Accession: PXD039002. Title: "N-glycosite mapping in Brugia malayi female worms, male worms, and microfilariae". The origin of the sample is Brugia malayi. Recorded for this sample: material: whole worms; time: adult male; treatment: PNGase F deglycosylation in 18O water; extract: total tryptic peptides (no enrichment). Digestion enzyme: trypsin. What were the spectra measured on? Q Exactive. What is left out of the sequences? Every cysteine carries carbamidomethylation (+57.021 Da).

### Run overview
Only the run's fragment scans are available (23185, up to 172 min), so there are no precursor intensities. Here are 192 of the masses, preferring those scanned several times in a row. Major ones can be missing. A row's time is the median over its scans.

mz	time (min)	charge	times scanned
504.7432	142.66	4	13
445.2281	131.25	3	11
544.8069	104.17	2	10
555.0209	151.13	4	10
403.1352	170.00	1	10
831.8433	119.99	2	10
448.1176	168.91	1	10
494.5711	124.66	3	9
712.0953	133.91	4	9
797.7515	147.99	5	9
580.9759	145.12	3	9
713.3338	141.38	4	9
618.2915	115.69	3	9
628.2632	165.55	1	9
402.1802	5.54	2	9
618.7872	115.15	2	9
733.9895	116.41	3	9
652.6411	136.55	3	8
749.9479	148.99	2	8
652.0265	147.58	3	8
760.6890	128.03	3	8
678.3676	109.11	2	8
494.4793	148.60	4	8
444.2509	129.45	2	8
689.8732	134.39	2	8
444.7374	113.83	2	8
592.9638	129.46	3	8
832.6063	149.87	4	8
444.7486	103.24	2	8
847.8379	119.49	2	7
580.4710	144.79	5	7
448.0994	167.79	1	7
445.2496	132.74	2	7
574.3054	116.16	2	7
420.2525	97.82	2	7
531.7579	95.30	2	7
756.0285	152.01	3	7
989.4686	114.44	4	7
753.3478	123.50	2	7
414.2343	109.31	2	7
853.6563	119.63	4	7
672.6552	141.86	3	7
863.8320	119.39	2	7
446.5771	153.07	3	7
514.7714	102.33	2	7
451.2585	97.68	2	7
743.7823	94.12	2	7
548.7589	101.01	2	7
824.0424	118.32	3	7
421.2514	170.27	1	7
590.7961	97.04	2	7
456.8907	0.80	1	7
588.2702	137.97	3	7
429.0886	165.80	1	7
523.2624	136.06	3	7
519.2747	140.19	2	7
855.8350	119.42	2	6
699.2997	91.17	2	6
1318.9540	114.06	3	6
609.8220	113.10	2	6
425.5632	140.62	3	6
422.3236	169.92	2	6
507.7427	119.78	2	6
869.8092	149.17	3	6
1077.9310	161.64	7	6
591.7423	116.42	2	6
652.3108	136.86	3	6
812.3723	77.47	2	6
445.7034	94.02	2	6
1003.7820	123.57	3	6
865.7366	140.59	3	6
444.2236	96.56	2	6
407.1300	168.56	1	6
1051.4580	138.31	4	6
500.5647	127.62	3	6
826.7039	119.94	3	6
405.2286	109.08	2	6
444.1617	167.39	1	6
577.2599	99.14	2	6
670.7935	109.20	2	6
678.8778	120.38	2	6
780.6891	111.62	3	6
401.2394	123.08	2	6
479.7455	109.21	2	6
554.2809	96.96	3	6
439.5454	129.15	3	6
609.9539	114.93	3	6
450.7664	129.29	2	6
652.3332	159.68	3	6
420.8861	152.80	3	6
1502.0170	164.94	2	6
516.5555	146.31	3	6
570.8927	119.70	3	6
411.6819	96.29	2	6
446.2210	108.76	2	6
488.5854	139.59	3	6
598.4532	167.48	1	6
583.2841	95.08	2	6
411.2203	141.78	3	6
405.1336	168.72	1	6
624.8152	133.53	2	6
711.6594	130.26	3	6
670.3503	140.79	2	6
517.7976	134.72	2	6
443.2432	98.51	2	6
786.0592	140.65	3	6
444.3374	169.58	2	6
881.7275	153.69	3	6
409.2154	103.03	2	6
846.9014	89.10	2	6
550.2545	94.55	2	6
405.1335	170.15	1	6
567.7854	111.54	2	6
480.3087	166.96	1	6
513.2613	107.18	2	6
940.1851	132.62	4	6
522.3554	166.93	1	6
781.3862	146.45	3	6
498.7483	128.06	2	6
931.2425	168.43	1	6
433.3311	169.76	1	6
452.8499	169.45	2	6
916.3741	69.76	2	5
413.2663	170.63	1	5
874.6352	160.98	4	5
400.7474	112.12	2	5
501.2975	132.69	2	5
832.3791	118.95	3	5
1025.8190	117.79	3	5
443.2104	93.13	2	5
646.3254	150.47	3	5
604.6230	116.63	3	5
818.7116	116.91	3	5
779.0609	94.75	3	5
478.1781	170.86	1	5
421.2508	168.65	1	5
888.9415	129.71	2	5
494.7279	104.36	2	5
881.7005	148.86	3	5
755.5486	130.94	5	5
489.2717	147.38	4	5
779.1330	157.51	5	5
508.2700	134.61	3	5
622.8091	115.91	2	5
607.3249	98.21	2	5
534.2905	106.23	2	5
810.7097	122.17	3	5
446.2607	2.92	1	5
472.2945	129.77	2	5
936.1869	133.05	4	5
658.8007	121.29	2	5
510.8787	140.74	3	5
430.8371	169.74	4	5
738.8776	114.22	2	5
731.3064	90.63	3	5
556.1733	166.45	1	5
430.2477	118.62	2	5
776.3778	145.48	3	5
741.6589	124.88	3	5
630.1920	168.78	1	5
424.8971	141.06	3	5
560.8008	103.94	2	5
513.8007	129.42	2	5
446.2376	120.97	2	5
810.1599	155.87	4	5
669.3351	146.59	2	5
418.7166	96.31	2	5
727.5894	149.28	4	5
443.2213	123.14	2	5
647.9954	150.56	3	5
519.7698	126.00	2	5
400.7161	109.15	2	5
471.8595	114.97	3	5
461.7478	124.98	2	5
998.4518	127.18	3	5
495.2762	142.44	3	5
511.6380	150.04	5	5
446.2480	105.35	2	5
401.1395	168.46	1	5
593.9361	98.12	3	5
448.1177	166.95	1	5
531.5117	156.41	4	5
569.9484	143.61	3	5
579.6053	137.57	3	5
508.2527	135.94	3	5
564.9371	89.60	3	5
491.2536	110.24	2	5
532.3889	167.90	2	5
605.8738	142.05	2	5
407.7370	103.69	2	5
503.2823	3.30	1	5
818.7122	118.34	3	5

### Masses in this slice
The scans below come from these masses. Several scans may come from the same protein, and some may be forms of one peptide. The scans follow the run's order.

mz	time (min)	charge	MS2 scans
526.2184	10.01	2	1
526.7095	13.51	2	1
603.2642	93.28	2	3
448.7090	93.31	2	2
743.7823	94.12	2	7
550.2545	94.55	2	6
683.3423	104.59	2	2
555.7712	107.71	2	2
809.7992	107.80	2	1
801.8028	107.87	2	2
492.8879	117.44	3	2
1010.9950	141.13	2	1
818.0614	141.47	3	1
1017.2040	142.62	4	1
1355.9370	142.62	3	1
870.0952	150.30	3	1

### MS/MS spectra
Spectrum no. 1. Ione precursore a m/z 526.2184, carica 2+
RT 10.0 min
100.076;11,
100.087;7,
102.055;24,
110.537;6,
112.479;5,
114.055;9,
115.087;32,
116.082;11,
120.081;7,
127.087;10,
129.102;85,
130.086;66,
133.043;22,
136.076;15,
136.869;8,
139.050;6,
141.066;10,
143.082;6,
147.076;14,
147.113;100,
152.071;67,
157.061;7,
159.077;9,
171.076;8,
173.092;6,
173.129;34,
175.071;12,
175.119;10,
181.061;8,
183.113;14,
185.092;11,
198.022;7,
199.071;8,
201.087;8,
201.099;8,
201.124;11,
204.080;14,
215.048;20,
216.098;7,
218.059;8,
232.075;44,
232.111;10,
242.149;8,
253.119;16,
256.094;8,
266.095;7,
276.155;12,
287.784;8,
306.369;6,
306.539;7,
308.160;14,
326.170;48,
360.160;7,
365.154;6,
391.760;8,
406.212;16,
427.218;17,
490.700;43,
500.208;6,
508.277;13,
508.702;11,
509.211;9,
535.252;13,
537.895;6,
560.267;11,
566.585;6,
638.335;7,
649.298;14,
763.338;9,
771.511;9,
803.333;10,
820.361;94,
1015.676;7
Leading candidate: ACGNNECVK [near certain, 99%]
Fragment annotation: immonium E at 102.055, y1-H2O at 129.102, y1-NH3 at 130.086, immonium C(cam) at 133.043, y1 at 147.113, a2 at 204.080, b2 at 232.075, y3 at 406.212, y8++ at 490.700, y4 at 535.252, y5 at 649.298, y6 at 763.338, y7-NH3 at 803.333, y7 at 820.361

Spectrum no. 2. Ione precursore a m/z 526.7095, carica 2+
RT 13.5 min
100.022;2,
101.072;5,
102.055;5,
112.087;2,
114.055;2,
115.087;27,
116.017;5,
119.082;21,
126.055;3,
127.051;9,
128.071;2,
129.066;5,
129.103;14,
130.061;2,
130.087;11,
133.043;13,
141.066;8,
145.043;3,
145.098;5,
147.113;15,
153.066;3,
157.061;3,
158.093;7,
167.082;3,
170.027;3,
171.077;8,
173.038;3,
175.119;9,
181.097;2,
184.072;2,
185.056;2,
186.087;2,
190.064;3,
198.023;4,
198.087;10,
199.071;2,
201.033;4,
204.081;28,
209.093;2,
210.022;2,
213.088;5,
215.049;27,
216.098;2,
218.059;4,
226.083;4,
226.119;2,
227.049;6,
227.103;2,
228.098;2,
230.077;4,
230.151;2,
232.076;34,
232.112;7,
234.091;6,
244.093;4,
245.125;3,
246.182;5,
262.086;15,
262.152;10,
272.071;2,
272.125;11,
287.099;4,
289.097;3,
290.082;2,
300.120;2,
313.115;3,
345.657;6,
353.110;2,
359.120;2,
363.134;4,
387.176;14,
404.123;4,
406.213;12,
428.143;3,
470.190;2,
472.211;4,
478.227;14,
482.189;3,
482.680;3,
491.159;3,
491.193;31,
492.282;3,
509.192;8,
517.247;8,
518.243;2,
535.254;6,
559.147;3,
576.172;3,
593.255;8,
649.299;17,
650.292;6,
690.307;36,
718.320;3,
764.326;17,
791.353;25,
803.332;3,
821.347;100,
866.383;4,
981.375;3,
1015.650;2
Relative to scan 1, this peptide measures about 0.98 Da heavier. Recurring here: that scan's b2, y1, y3, y4 and y5. Moved by the same mass, divided by the ion's charge: that scan's y6 to 764.326, y7 to 821.347, y8++ to 491.193.
Leading candidate: ACGN[+0.9840]NECVK [very likely, 95%]
Fragment annotation: immonium E at 102.055, y1-H2O at 129.103, y1-NH3 at 130.087, immonium C(cam) at 133.043, y1 at 147.113, a2 at 204.081, b2 at 232.076, y2 at 246.182, GN[+0.9840]N internal at 287.099, b3 at 289.097, N[+0.9840]NE internal at 359.120, b4 at 404.123, y3 at 406.213, y8-H2O++ at 482.189, y8-NH3++ at 482.680, y8++ at 491.193, y4-H2O at 517.247, y4 at 535.254, y5 at 649.299, y6 at 764.326, y7-H2O at 803.332, y7 at 821.347, y8 at 981.375

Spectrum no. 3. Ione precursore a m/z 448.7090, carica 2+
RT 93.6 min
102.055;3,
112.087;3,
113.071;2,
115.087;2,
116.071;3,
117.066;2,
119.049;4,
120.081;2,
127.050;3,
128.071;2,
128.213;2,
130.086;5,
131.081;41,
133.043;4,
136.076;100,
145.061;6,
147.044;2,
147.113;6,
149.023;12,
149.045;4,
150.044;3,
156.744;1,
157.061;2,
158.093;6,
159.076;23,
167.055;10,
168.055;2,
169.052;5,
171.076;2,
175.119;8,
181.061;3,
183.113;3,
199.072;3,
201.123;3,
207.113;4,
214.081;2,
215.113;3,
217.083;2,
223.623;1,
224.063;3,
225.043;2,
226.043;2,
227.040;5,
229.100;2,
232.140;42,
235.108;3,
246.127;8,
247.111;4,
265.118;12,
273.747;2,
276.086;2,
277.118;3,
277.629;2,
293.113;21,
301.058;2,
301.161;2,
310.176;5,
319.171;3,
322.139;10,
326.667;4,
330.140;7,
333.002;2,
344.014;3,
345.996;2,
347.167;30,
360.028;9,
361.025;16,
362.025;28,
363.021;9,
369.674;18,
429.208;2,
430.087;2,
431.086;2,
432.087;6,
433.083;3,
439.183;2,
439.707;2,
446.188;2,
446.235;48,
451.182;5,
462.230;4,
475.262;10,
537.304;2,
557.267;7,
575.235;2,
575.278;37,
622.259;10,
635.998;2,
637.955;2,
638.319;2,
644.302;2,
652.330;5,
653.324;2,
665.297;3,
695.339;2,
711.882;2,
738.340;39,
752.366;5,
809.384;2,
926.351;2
Leading candidate: SAYEVDGR [near certain, 99%]
Fragment annotation: immonium E at 102.055, immonium R-NH3 at 112.087, a2 at 131.081, immonium Y at 136.076, y1-NH3 at 158.093, b2 at 159.076, y1 at 175.119, AY-CO internal at 207.113, y2-NH3 at 215.113, y4++ at 223.623, y2 at 232.140, AY internal at 235.108, YE-CO internal at 265.118, YE internal at 293.113, b3 at 322.139, y3-NH3 at 330.140, y3 at 347.167, y6++ at 369.674, y4-NH3 at 429.208, p-H2O++ at 439.707, y4 at 446.235, b4 at 451.182, y5-H2O at 557.267, y5 at 575.278, y6 at 738.340, y7 at 809.384

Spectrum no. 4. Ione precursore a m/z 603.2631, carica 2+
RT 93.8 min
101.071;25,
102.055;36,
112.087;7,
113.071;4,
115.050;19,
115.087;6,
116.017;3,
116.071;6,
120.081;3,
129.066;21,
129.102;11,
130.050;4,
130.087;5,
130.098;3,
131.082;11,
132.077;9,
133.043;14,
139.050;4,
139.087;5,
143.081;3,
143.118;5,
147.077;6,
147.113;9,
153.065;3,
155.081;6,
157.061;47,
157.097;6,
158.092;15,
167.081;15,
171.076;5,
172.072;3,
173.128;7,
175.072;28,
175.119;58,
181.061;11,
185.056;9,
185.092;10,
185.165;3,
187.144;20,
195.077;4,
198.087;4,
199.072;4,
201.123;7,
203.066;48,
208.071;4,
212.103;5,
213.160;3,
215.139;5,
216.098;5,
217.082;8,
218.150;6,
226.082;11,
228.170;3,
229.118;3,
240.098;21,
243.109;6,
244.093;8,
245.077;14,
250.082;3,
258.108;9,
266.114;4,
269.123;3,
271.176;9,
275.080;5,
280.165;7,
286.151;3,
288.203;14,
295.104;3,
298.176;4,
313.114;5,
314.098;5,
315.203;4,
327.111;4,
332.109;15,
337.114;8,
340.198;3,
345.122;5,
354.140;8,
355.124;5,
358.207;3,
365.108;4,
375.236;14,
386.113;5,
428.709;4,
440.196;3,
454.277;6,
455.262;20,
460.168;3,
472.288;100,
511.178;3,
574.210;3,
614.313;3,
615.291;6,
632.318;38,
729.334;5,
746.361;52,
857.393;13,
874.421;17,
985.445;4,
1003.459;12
Leading candidate: SDEQNCPSLR [near certain, 99%]
Fragment annotation: immonium Q at 101.071, immonium E at 102.055, immonium R-NH3 at 112.087, immonium C(cam) at 133.043, PS-CO internal at 157.097, y1-NH3 at 158.092, PS-H2O internal at 167.081, SL-CO internal at 173.128, a2 at 175.072, y1 at 175.119, b2-H2O at 185.056, PS internal at 185.092, SL internal at 201.123, b2 at 203.066, DE-CO internal at 217.082, EQ-H2O internal at 240.098, QN internal at 243.109, DE internal at 245.077, EQ internal at 258.108, y2-NH3 at 271.176, NC internal at 275.080, PSL-H2O internal at 280.165, y2 at 288.203, PSL internal at 298.176, b3-H2O at 314.098, CPS-H2O internal at 327.111, b3 at 332.109, CPS internal at 345.122, y3-NH3 at 358.207, y3 at 375.236, y7-H2O++ at 428.709, y4-H2O at 454.277, y4-NH3 at 455.262, b4 at 460.168, y4 at 472.288, b5 at 574.210, y5-H2O at 614.313, y5-NH3 at 615.291, y5 at 632.318, y6-NH3 at 729.334, y6 at 746.361, y7-NH3 at 857.393, y7 at 874.421, y8-H2O at 985.445, y8 at 1003.459

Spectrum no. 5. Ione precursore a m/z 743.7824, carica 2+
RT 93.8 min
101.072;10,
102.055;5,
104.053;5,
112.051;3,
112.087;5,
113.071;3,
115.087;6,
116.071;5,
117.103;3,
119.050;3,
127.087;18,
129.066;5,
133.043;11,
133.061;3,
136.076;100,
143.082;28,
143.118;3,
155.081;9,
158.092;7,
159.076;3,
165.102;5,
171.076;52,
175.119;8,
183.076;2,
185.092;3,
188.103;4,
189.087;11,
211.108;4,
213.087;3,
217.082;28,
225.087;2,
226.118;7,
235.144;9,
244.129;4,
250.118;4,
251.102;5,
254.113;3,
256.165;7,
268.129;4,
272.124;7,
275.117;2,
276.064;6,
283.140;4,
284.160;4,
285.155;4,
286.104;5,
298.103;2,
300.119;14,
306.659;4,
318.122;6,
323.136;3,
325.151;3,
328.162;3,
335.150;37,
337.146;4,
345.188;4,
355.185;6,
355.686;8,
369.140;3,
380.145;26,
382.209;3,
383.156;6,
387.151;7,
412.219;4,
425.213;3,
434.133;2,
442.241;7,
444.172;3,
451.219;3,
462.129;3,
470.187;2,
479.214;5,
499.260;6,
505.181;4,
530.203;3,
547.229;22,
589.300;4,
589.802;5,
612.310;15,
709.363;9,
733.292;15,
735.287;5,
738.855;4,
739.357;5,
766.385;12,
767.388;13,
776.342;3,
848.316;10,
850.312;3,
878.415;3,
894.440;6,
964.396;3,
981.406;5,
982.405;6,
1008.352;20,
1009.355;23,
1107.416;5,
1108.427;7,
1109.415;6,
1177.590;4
Leading candidate: TDYVCDGEPDCR [near certain, 99%]
Fragment annotation: immonium E at 102.055, immonium R-NH3 at 112.087, immonium C(cam) at 133.043, immonium Y at 136.076, y1-NH3 at 158.092, y1 at 175.119, a2 at 189.087, b2 at 217.082, y2-NH3 at 318.122, y2 at 335.150, b3 at 380.145, a4 at 451.219, CDGE internal at 462.129, b4 at 479.214, y4-NH3 at 530.203, y4 at 547.229, y6 at 733.292, y7 at 848.316, y8 at 1008.352, y8 isotope at 1009.355, y9 at 1107.416

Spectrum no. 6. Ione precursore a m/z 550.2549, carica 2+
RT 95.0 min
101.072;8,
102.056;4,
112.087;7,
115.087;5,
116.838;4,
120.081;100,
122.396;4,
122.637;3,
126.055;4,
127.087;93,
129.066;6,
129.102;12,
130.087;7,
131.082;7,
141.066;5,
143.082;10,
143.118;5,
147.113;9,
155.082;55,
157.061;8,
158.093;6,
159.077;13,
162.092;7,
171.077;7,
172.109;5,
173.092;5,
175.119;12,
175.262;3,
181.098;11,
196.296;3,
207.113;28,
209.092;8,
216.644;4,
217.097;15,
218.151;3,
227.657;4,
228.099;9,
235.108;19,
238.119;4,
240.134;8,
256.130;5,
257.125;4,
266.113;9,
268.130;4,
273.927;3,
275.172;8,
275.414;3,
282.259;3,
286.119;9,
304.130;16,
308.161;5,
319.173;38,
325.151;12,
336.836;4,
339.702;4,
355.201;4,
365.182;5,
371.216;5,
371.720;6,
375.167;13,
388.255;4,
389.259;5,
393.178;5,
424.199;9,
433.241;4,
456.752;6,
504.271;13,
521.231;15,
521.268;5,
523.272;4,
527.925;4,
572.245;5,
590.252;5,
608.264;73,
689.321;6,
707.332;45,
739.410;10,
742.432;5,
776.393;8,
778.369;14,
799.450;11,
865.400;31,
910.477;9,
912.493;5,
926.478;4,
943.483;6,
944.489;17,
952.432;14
Leading candidate: FSSAVSSDSGR [near certain, 99%]
Fragment annotation: immonium R-NH3 at 112.087, immonium F at 120.081, SA-CO internal at 131.082, SA-H2O internal at 141.066, y1-NH3 at 158.093, SA internal at 159.077, y1 at 175.119, a2 at 207.113, b2-H2O at 217.097, b2 at 235.108, b3-H2O at 304.130, y3 at 319.173, a4 at 365.182, b4-H2O at 375.167, b4 at 393.178, y9-H2O++ at 424.199, y5 at 521.231, y6-H2O at 590.252, y6 at 608.264, y7-H2O at 689.321, y7 at 707.332, y8 at 778.369, y9 at 865.400, y10 at 952.432

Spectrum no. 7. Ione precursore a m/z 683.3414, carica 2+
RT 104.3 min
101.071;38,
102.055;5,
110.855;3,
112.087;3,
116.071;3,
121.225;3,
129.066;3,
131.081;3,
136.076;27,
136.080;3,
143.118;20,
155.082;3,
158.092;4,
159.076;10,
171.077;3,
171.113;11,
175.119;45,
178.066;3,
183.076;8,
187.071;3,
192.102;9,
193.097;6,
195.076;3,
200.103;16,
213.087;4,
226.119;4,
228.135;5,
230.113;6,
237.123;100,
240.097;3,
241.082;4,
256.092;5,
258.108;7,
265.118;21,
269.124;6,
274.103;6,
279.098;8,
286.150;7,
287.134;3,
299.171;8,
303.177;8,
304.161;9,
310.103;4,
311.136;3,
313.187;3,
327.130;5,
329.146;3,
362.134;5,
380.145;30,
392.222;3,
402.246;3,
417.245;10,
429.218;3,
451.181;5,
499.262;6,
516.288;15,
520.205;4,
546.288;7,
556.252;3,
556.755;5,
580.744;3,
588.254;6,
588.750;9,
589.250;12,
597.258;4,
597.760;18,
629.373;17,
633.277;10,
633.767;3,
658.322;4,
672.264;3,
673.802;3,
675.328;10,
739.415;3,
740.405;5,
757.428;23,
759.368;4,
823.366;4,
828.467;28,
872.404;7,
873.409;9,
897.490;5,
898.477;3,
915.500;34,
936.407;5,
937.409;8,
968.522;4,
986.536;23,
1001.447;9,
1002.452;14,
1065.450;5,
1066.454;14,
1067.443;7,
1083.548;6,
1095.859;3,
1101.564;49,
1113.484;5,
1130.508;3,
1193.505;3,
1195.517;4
Leading candidate: TYDASAQLNVQR [near certain, 99%]
Fragment annotation: immonium Q at 101.071, immonium R-NH3 at 112.087, AS-CO internal at 131.081, immonium Y at 136.076, y1-NH3 at 158.092, AS internal at 159.076, y1 at 175.119, DA internal at 187.071, AQ internal at 200.103, LN internal at 228.135, ASA internal at 230.113, a2 at 237.123, DAS-H2O internal at 256.092, b2 at 265.118, SAQ-H2O internal at 269.124, DAS internal at 274.103, YD internal at 279.098, y2-NH3 at 286.150, SAQ internal at 287.134, y2 at 303.177, AQL internal at 313.187, b3-H2O at 362.134, b3 at 380.145, y3 at 402.246, b4 at 451.181, y4-NH3 at 499.262, y4 at 516.288, b5-H2O at 520.205, y5 at 629.373, y6-NH3 at 740.405, y6 at 757.428, y7 at 828.467, y8-H2O at 897.490, y8-NH3 at 898.477, y8 at 915.500, y9-H2O at 968.522, y9 at 986.536, y10-H2O at 1083.548, y10 at 1101.564
Further peaks fit a co-eluting peptide: VAQENM[+15.9949]EEIER [z=2] - b2 at 171.113, b3 at 299.171, y2 at 304.161, y3 at 417.245, y4 at 546.288, y5 at 675.328, y7 at 936.407, y8 at 1065.450, y9 at 1193.505

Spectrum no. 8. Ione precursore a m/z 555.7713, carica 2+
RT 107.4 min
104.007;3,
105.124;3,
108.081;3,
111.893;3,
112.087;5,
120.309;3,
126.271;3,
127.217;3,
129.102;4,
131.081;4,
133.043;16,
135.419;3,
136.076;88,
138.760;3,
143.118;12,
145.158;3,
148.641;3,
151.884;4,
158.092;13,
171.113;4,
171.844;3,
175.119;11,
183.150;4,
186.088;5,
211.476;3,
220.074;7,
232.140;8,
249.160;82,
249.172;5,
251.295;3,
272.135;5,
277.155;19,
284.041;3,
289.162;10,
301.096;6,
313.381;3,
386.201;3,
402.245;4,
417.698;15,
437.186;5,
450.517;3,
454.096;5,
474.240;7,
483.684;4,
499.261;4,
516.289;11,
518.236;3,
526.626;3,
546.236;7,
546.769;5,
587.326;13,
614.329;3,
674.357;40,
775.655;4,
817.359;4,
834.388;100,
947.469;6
Leading candidate: YICSANIGGR [near certain, 99%]
Fragment annotation: immonium R-NH3 at 112.087, immonium C(cam) at 133.043, immonium Y at 136.076, IG-CO internal at 143.118, y1-NH3 at 158.092, IG internal at 171.113, y1 at 175.119, AN internal at 186.088, y2 at 232.140, a2 at 249.160, y3-NH3 at 272.135, b2 at 277.155, y3 at 289.162, SANI internal at 386.201, y4 at 402.245, y8++ at 417.698, b3 at 437.186, y9++ at 474.240, y5-NH3 at 499.261, y5 at 516.289, p-H2O++ at 546.769, y6 at 587.326, y7 at 674.357, y8-NH3 at 817.359, y8 at 834.388, y9 at 947.469

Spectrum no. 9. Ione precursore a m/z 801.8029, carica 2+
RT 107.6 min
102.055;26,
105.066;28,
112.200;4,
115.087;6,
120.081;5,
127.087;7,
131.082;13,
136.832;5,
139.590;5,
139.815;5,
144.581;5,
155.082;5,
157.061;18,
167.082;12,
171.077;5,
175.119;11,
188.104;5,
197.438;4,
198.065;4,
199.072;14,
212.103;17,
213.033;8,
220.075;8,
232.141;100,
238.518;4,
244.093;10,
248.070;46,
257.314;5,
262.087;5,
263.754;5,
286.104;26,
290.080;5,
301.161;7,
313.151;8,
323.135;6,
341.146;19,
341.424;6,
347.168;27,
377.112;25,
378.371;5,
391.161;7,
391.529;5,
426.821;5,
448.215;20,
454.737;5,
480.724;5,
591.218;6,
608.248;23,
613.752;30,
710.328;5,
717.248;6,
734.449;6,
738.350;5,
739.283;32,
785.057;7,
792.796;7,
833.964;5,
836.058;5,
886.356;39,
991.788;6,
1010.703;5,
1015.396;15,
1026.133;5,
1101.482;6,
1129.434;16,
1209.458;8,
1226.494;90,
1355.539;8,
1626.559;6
Leading candidate: SCEPNEFMCTN[+0.9840]GR [near certain, 99%]
Fragment annotation: immonium E at 102.055, immonium F at 120.081, y1 at 175.119, PN internal at 212.103, a2 at 220.075, y2 at 232.141, NE internal at 244.093, b2 at 248.070, CT internal at 262.087, CE internal at 290.080, EPN-H2O internal at 323.135, EPN internal at 341.146, y3 at 347.168, b3 at 377.112, NEF internal at 391.161, y4 at 448.215, y5-NH3 at 591.218, y5 at 608.248, y10++ at 613.752, b6 at 717.248, y6 at 739.283, p-H2O++ at 792.796, y7 at 886.356, y8 at 1015.396, y9 at 1129.434, y10-NH3 at 1209.458, y10 at 1226.494, y11 at 1355.539

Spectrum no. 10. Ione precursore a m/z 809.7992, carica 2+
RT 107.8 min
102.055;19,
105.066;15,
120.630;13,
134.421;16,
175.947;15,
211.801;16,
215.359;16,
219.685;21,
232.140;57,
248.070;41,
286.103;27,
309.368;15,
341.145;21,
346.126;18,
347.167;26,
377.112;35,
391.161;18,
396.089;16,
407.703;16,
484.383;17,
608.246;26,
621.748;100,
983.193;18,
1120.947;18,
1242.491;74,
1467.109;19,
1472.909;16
Relative to scan 9, this peptide measures about 15.99 Da heavier. The peaks in common include that scan's b2, b3, y2, y3 and y5. Moved by the same mass, divided by the ion's charge: that scan's y10 to 1242.491, y10++ to 621.748.
Leading candidate: SCEPNEFM[+15.9949]CTN[+0.9840]GR [toss-up, 50%]; or SCEP[+15.9949]NEFMCTN[+0.9840]GR [long shot, 30%]
These differ only in where the modification sits.
Fragment annotation (top candidate): immonium E at 102.055, y2 at 232.140, b2 at 248.070, EPN internal at 341.145, y3 at 347.167, b3 at 377.112, NEF internal at 391.161, y5 at 608.246, y10++ at 621.748, y10 at 1242.491

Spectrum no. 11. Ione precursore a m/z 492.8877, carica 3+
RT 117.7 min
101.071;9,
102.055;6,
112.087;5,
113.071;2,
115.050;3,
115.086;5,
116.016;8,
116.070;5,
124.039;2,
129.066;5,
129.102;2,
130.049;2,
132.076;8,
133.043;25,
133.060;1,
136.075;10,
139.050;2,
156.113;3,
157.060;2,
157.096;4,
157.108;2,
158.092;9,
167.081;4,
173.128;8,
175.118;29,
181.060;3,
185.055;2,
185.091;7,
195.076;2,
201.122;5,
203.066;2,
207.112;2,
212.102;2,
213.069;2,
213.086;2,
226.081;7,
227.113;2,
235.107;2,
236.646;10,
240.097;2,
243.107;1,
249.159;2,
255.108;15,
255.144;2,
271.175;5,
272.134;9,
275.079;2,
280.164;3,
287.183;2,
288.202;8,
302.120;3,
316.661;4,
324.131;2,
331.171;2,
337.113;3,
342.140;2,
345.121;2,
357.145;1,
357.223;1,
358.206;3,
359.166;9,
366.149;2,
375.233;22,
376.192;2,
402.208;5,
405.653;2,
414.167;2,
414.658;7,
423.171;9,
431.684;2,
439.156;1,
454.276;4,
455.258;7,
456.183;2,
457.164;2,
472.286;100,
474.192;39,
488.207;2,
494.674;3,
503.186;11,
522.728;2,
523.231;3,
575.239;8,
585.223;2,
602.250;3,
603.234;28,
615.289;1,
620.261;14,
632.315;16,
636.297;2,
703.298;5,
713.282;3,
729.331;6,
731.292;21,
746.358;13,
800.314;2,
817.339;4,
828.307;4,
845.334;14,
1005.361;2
Against scan 4, this peptide measures about 271.13 Da heavier. Shared peaks include that scan's y1, y2, y3, y4, y5 and y6. Moved by the same mass: that scan's b2 to 474.192 (b4 here), b3 to 603.234 (b5 here), b4 to 731.292 (b6 here), b5 to 845.334 (b7 here).
Leading candidate: DRSDEQNCPSLR [near certain, 99%]
Fragment annotation: immonium Q at 101.071, immonium E at 102.055, immonium R-NH3 at 112.087, immonium C(cam) at 133.043, PS-CO internal at 157.096, y1-H2O at 157.108, y1-NH3 at 158.092, PS-H2O internal at 167.081, SL-CO internal at 173.128, y1 at 175.118, SD-H2O internal at 185.055, PS internal at 185.091, SL internal at 201.122, SD internal at 203.066, y4++ at 236.646, QN internal at 243.107, b2-NH3 at 255.108, y2-NH3 at 271.175, b2 at 272.134, NC internal at 275.079, y2 at 288.202, b5++ at 302.120, y5++ at 316.661, a3 at 331.171, b3-NH3 at 342.140, CPS internal at 345.121, b6-H2O++ at 357.145, y3-H2O at 357.223, y3-NH3 at 358.206, b3 at 359.166, b6++ at 366.149, y3 at 375.233, b7-H2O++ at 414.167, b7-NH3++ at 414.658, b7++ at 423.171, y4-H2O at 454.276, y4-NH3 at 455.258, b4-H2O at 456.183, b4-NH3 at 457.164, y4 at 472.286, b4 at 474.192, RSDE internal at 488.207, b8-NH3++ at 494.674, b8++ at 503.186, a5 at 575.239, b5-H2O at 585.223, b5 at 603.234, y5-NH3 at 615.289, y5 at 632.315, a6 at 703.298, b6-H2O at 713.282, y6-NH3 at 729.331, b6 at 731.292, y6 at 746.358, a7 at 817.339, b7-NH3 at 828.307, b7 at 845.334, b8 at 1005.361

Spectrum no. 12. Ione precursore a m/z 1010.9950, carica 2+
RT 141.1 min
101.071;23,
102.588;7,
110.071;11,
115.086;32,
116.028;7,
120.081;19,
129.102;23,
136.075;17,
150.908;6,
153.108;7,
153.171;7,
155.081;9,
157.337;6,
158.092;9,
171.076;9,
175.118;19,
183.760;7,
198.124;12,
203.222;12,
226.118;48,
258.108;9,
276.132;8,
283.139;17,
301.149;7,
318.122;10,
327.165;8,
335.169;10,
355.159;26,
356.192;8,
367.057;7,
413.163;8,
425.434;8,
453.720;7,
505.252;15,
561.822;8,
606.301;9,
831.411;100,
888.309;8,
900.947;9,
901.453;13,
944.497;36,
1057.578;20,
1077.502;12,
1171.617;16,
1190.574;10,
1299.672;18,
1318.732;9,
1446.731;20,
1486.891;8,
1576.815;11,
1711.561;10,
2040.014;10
Leading candidate: YGPQEFQNILPQTGLCR [near certain, 99%]
Fragment annotation: immonium Q at 101.071, immonium F at 120.081, immonium Y at 136.075, GP internal at 155.081, y1-NH3 at 158.092, y1 at 175.118, PQ-CO internal at 198.124, PQ internal at 226.118, QE internal at 258.108, FQ internal at 276.132, GPQ internal at 283.139, y2-NH3 at 318.122, PQT internal at 327.165, PQE internal at 355.159, QNI internal at 356.192, y4 at 505.252, y5 at 606.301, y7 at 831.411, y15++ at 900.947, y15++ isotope at 901.453, y8 at 944.497, y9 at 1057.578, b9 at 1077.502, y10 at 1171.617, b10 at 1190.574, y11 at 1299.672, y12 at 1446.731

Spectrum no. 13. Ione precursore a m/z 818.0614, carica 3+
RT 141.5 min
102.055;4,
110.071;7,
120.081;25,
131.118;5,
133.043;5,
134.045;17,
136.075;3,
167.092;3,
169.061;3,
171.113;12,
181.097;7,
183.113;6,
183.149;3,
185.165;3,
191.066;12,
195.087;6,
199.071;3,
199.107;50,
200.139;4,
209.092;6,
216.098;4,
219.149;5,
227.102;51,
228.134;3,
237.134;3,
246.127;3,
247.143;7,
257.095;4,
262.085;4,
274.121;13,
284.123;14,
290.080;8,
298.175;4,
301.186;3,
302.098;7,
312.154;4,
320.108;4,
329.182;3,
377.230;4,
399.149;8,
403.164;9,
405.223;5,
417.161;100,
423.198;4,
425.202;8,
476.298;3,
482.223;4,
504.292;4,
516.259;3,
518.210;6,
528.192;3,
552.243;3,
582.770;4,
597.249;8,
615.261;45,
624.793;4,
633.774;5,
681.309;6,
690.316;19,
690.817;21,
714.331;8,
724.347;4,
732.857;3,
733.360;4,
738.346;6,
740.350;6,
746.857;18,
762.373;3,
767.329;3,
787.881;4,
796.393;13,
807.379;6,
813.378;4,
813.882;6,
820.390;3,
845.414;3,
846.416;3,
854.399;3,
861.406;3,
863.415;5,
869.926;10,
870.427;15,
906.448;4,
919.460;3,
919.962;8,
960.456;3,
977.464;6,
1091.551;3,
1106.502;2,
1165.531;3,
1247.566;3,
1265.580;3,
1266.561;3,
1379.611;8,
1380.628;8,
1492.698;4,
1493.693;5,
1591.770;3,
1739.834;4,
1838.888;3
Leading candidate: ICEPIGHVEETNIVFVPTPEGD [near certain, 99%]
Fragment annotation: immonium E at 102.055, immonium H at 110.071, immonium F at 120.081, immonium C(cam) at 133.043, y1 at 134.045, GH-CO internal at 167.092, IG internal at 171.113, PT-H2O internal at 181.097, y2 at 191.066, GH internal at 195.087, PT internal at 199.107, NI-CO internal at 200.139, EP-H2O internal at 209.092, TN internal at 216.098, VF-CO internal at 219.149, EP internal at 227.102, NI internal at 228.134, HV internal at 237.134, a2 at 246.127, VF internal at 247.143, CE-CO internal at 262.085, b2 at 274.121, PEG internal at 284.123, CE internal at 290.080, VPT internal at 298.175, y3-H2O at 302.098, y3 at 320.108, TNI internal at 329.182, y4-H2O at 399.149, b3 at 403.164, PIGH internal at 405.223, y4 at 417.161, GHVE internal at 423.198, PTPE internal at 425.202, PTPEG internal at 482.223, PIGHV internal at 504.292, y5 at 518.210, b10++ at 582.770, y6-H2O at 597.249, y6 at 615.261, b12-H2O++ at 681.309, b12++ at 690.316, b12++ isotope at 690.817, y7 at 714.331, b13-NH3++ at 738.346, b13++ at 746.857, b14-NH3++ at 787.881, b14++ at 796.393, b7 at 807.379, b15++ at 869.926, b15++ isotope at 870.427, b8 at 906.448, b16++ at 919.460, y9 at 960.456, b11-H2O at 1247.566, b11 at 1265.580, b12 at 1379.611, b13 at 1492.698, b13 isotope at 1493.693, b14 at 1591.770

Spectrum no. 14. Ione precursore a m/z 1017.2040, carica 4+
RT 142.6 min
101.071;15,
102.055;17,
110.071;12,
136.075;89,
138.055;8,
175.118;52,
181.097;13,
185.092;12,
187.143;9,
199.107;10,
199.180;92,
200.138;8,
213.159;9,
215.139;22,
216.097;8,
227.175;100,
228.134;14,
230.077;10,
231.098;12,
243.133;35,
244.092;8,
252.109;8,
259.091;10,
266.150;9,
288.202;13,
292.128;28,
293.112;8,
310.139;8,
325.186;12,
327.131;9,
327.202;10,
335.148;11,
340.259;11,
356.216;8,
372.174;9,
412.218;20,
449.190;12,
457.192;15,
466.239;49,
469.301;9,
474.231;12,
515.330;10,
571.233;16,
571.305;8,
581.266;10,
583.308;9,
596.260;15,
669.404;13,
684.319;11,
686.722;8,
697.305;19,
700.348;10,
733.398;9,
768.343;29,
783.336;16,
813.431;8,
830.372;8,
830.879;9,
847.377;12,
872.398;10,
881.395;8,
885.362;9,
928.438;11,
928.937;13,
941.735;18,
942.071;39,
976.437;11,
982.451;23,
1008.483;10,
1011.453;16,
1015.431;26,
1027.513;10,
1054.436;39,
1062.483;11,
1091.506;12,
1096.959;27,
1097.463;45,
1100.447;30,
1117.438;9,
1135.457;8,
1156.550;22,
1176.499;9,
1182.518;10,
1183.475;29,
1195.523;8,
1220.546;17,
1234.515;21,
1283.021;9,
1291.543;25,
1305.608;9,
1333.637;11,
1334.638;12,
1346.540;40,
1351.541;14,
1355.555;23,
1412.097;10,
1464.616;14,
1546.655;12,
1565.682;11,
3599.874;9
Leading candidate: YQTVDDYYSPSVQITIYPTEENIYEGNDATFNCR [very likely, 90%]
Fragment annotation: immonium Q at 101.071, immonium E at 102.055, immonium Y at 136.075, y1 at 175.118, b2 at 292.128, y2 at 335.148, PSVQ internal at 412.218, y3 at 449.190, PTEE internal at 457.192, b4-H2O at 474.231, PTEEN internal at 571.233, y4 at 596.260, PTEENI internal at 684.319, y5 at 697.305, y6 at 768.343, b7 at 885.362, y33++++ at 976.437, y17++ at 1015.431, y9 at 1054.436, y18++ at 1096.959, y18++ isotope at 1097.463, b9-H2O at 1117.438, b9 at 1135.457, y10 at 1183.475, y20-NH3++ at 1195.523, y11 at 1346.540, b13 at 1546.655
Further peaks fit a co-eluting peptide: IIIENDNDGNCLLTINHSTESDDGAYR [z=3] - b2 at 227.175, b3 at 340.259, y4 at 466.239, b4 at 469.301, y5 at 581.266, y10 at 1100.447, y12 at 1351.541, y14 at 1565.682

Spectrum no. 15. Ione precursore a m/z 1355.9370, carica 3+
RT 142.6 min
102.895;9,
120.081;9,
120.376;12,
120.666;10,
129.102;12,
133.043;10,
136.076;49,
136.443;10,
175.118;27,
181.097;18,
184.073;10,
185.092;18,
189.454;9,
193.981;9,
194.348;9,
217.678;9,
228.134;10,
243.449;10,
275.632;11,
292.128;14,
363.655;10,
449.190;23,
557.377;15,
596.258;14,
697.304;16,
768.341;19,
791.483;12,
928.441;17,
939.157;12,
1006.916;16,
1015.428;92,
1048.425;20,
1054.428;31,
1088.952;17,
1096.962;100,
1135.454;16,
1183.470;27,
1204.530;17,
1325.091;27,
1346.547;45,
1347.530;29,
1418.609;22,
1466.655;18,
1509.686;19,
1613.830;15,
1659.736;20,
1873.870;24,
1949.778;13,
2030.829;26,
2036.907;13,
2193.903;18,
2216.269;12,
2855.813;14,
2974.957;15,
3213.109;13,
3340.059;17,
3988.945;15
Same neutral mass as scan 14, at another charge and at about the same time. Shared peaks include scan 14's y4, y5, y6, y9, y10, y11, y17++ and y18++.
Leading candidate: YQTVDDYYSPSVQITIYPTEENIYEGNDATFNCR [very likely, 90%]
Fragment annotation: immonium F at 120.081, immonium C(cam) at 133.043, immonium Y at 136.076, y1 at 175.118, SP internal at 185.092, VQ internal at 228.134, b2 at 292.128, y3 at 449.190, y4 at 596.258, y5 at 697.304, y6 at 768.341, y17-NH3++ at 1006.916, y17++ at 1015.428, b8 at 1048.425, y9 at 1054.428, y18++ at 1096.962, b9 at 1135.454, y10 at 1183.470, y11 at 1346.547, b12 at 1418.609, y26++ at 1509.686, b14 at 1659.736, b16 at 1873.870

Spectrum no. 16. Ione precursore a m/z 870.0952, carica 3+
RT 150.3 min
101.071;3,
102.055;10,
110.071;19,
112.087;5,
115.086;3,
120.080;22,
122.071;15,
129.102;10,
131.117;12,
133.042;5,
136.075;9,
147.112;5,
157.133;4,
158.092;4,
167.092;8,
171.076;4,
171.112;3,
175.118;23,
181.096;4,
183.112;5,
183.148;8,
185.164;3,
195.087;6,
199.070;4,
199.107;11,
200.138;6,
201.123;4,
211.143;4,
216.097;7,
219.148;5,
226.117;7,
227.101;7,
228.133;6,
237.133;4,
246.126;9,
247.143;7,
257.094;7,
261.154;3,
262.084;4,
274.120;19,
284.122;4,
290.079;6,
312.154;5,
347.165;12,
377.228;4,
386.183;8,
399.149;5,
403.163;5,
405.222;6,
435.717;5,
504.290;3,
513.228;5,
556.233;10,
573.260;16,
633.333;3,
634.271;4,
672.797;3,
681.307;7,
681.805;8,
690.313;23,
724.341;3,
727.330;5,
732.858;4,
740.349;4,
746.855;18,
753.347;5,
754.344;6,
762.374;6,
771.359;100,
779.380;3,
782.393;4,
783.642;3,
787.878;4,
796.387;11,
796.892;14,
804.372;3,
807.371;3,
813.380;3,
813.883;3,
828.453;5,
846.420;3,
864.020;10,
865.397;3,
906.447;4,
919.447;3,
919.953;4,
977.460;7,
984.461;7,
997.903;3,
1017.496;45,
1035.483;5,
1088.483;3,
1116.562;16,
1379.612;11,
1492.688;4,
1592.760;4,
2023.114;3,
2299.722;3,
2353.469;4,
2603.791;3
Relative to scan 13, this peptide measures about 156.10 Da heavier. Shared peaks include that scan's b2, b3, b7, b8, b12, b12++, b13++ and b14++. Shifted by that mass: that scan's y2 to 347.165 (y3 here), y4 to 573.260 (y5 here), y6 to 771.359 (y7 here), y9 to 1116.562 (y10 here).
Leading candidate: ICEPIGHVEETNIVFVPTPEGDR [near certain, 99%]
Fragment annotation: immonium E at 102.055, immonium H at 110.071, immonium R-NH3 at 112.087, immonium F at 120.080, immonium C(cam) at 133.042, y1-NH3 at 158.092, GH-CO internal at 167.092, IG internal at 171.112, y1 at 175.118, PT-H2O internal at 181.096, PI-CO internal at 183.148, GH internal at 195.087, PT internal at 199.107, NI-CO internal at 200.138, PI internal at 211.143, TN internal at 216.097, VF-CO internal at 219.148, EP internal at 227.101, NI internal at 228.133, HV internal at 237.133, a2 at 246.126, VF internal at 247.143, CE-CO internal at 262.084, b2 at 274.120, PEG internal at 284.122, CE internal at 290.079, y3 at 347.165, y7++ at 386.183, PEGD internal at 399.149, b3 at 403.163, PIGH internal at 405.222, y8++ at 435.717, PIGHV internal at 504.290, y5-NH3 at 556.233, y5 at 573.260, PIGHVE internal at 633.333, b12-H2O++ at 681.307, b12-NH3++ at 681.805, b12++ at 690.313, b13++ at 746.855, y7-H2O at 753.347, y7 at 771.359, a7 at 779.380, b14-NH3++ at 787.878, b14++ at 796.387, b14++ isotope at 796.892, b7 at 807.371, b8 at 906.447, y9 at 1017.496, b9 at 1035.483, y10 at 1116.562, b12 at 1379.612

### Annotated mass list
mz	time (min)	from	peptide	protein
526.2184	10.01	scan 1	ACGNNECVK	UNC-52/Perlecan, putative (A0A4E9FES7)
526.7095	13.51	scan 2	ACGN[+0.9840]NECVK	UNC-52/Perlecan, putative (A0A4E9FES7)
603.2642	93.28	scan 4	SDEQNCPSLR	UNC-52/Perlecan, putative (A0A4E9FES7)
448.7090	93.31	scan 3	SAYEVDGR	UNC-52/Perlecan, putative (A0A4E9FES7)
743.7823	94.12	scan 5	TDYVCDGEPDCR	UNC-52/Perlecan, putative (A0A4E9FES7)
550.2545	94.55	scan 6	FSSAVSSDSGR	UNC-52/Perlecan, putative (A0A4E9FES7)
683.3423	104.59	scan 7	TYDASAQLNVQR	UNC-52/Perlecan, putative (A0A4E9FES7)
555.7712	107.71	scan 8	YICSANIGGR	UNC-52/Perlecan, putative (A0A4E9FES7)
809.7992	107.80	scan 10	SCEPNEFM[+15.9949]CTN[+0.9840]GR (uncertain)	UNC-52/Perlecan, putative (A0A4E9FES7), if the peptide is right
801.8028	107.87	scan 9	SCEPNEFMCTN[+0.9840]GR	UNC-52/Perlecan, putative (A0A4E9FES7)
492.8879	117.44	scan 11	DRSDEQNCPSLR	UNC-52/Perlecan, putative (A0A4E9FES7)
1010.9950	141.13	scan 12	YGPQEFQNILPQTGLCR	UNC-52/Perlecan, putative (A0A4E9FES7)
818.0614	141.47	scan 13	ICEPIGHVEETNIVFVPTPEGD	a variant or close relative of UNC-52/Perlecan, putative (A0A4E9FES7)
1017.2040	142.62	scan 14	YQTVDDYYSPSVQITIYPTEENIYEGNDATFNCR	UNC-52/Perlecan, putative (A0A4E9FES7)
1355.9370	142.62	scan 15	YQTVDDYYSPSVQITIYPTEENIYEGNDATFNCR	UNC-52/Perlecan, putative (A0A4E9FES7)
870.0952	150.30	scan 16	ICEPIGHVEETNIVFVPTPEGDR	a variant or close relative of UNC-52/Perlecan, putative (A0A4E9FES7)

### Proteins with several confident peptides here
- Scans 1, 2, 3, 4, 5, 6, 7, 8, 9, 11, 12, 13, 14, 15 and 16: 13 peptides of UNC-52/Perlecan, putative (Bm8494, A0A4E9FES7) or of its close relatives. Scan 10 may belong here too.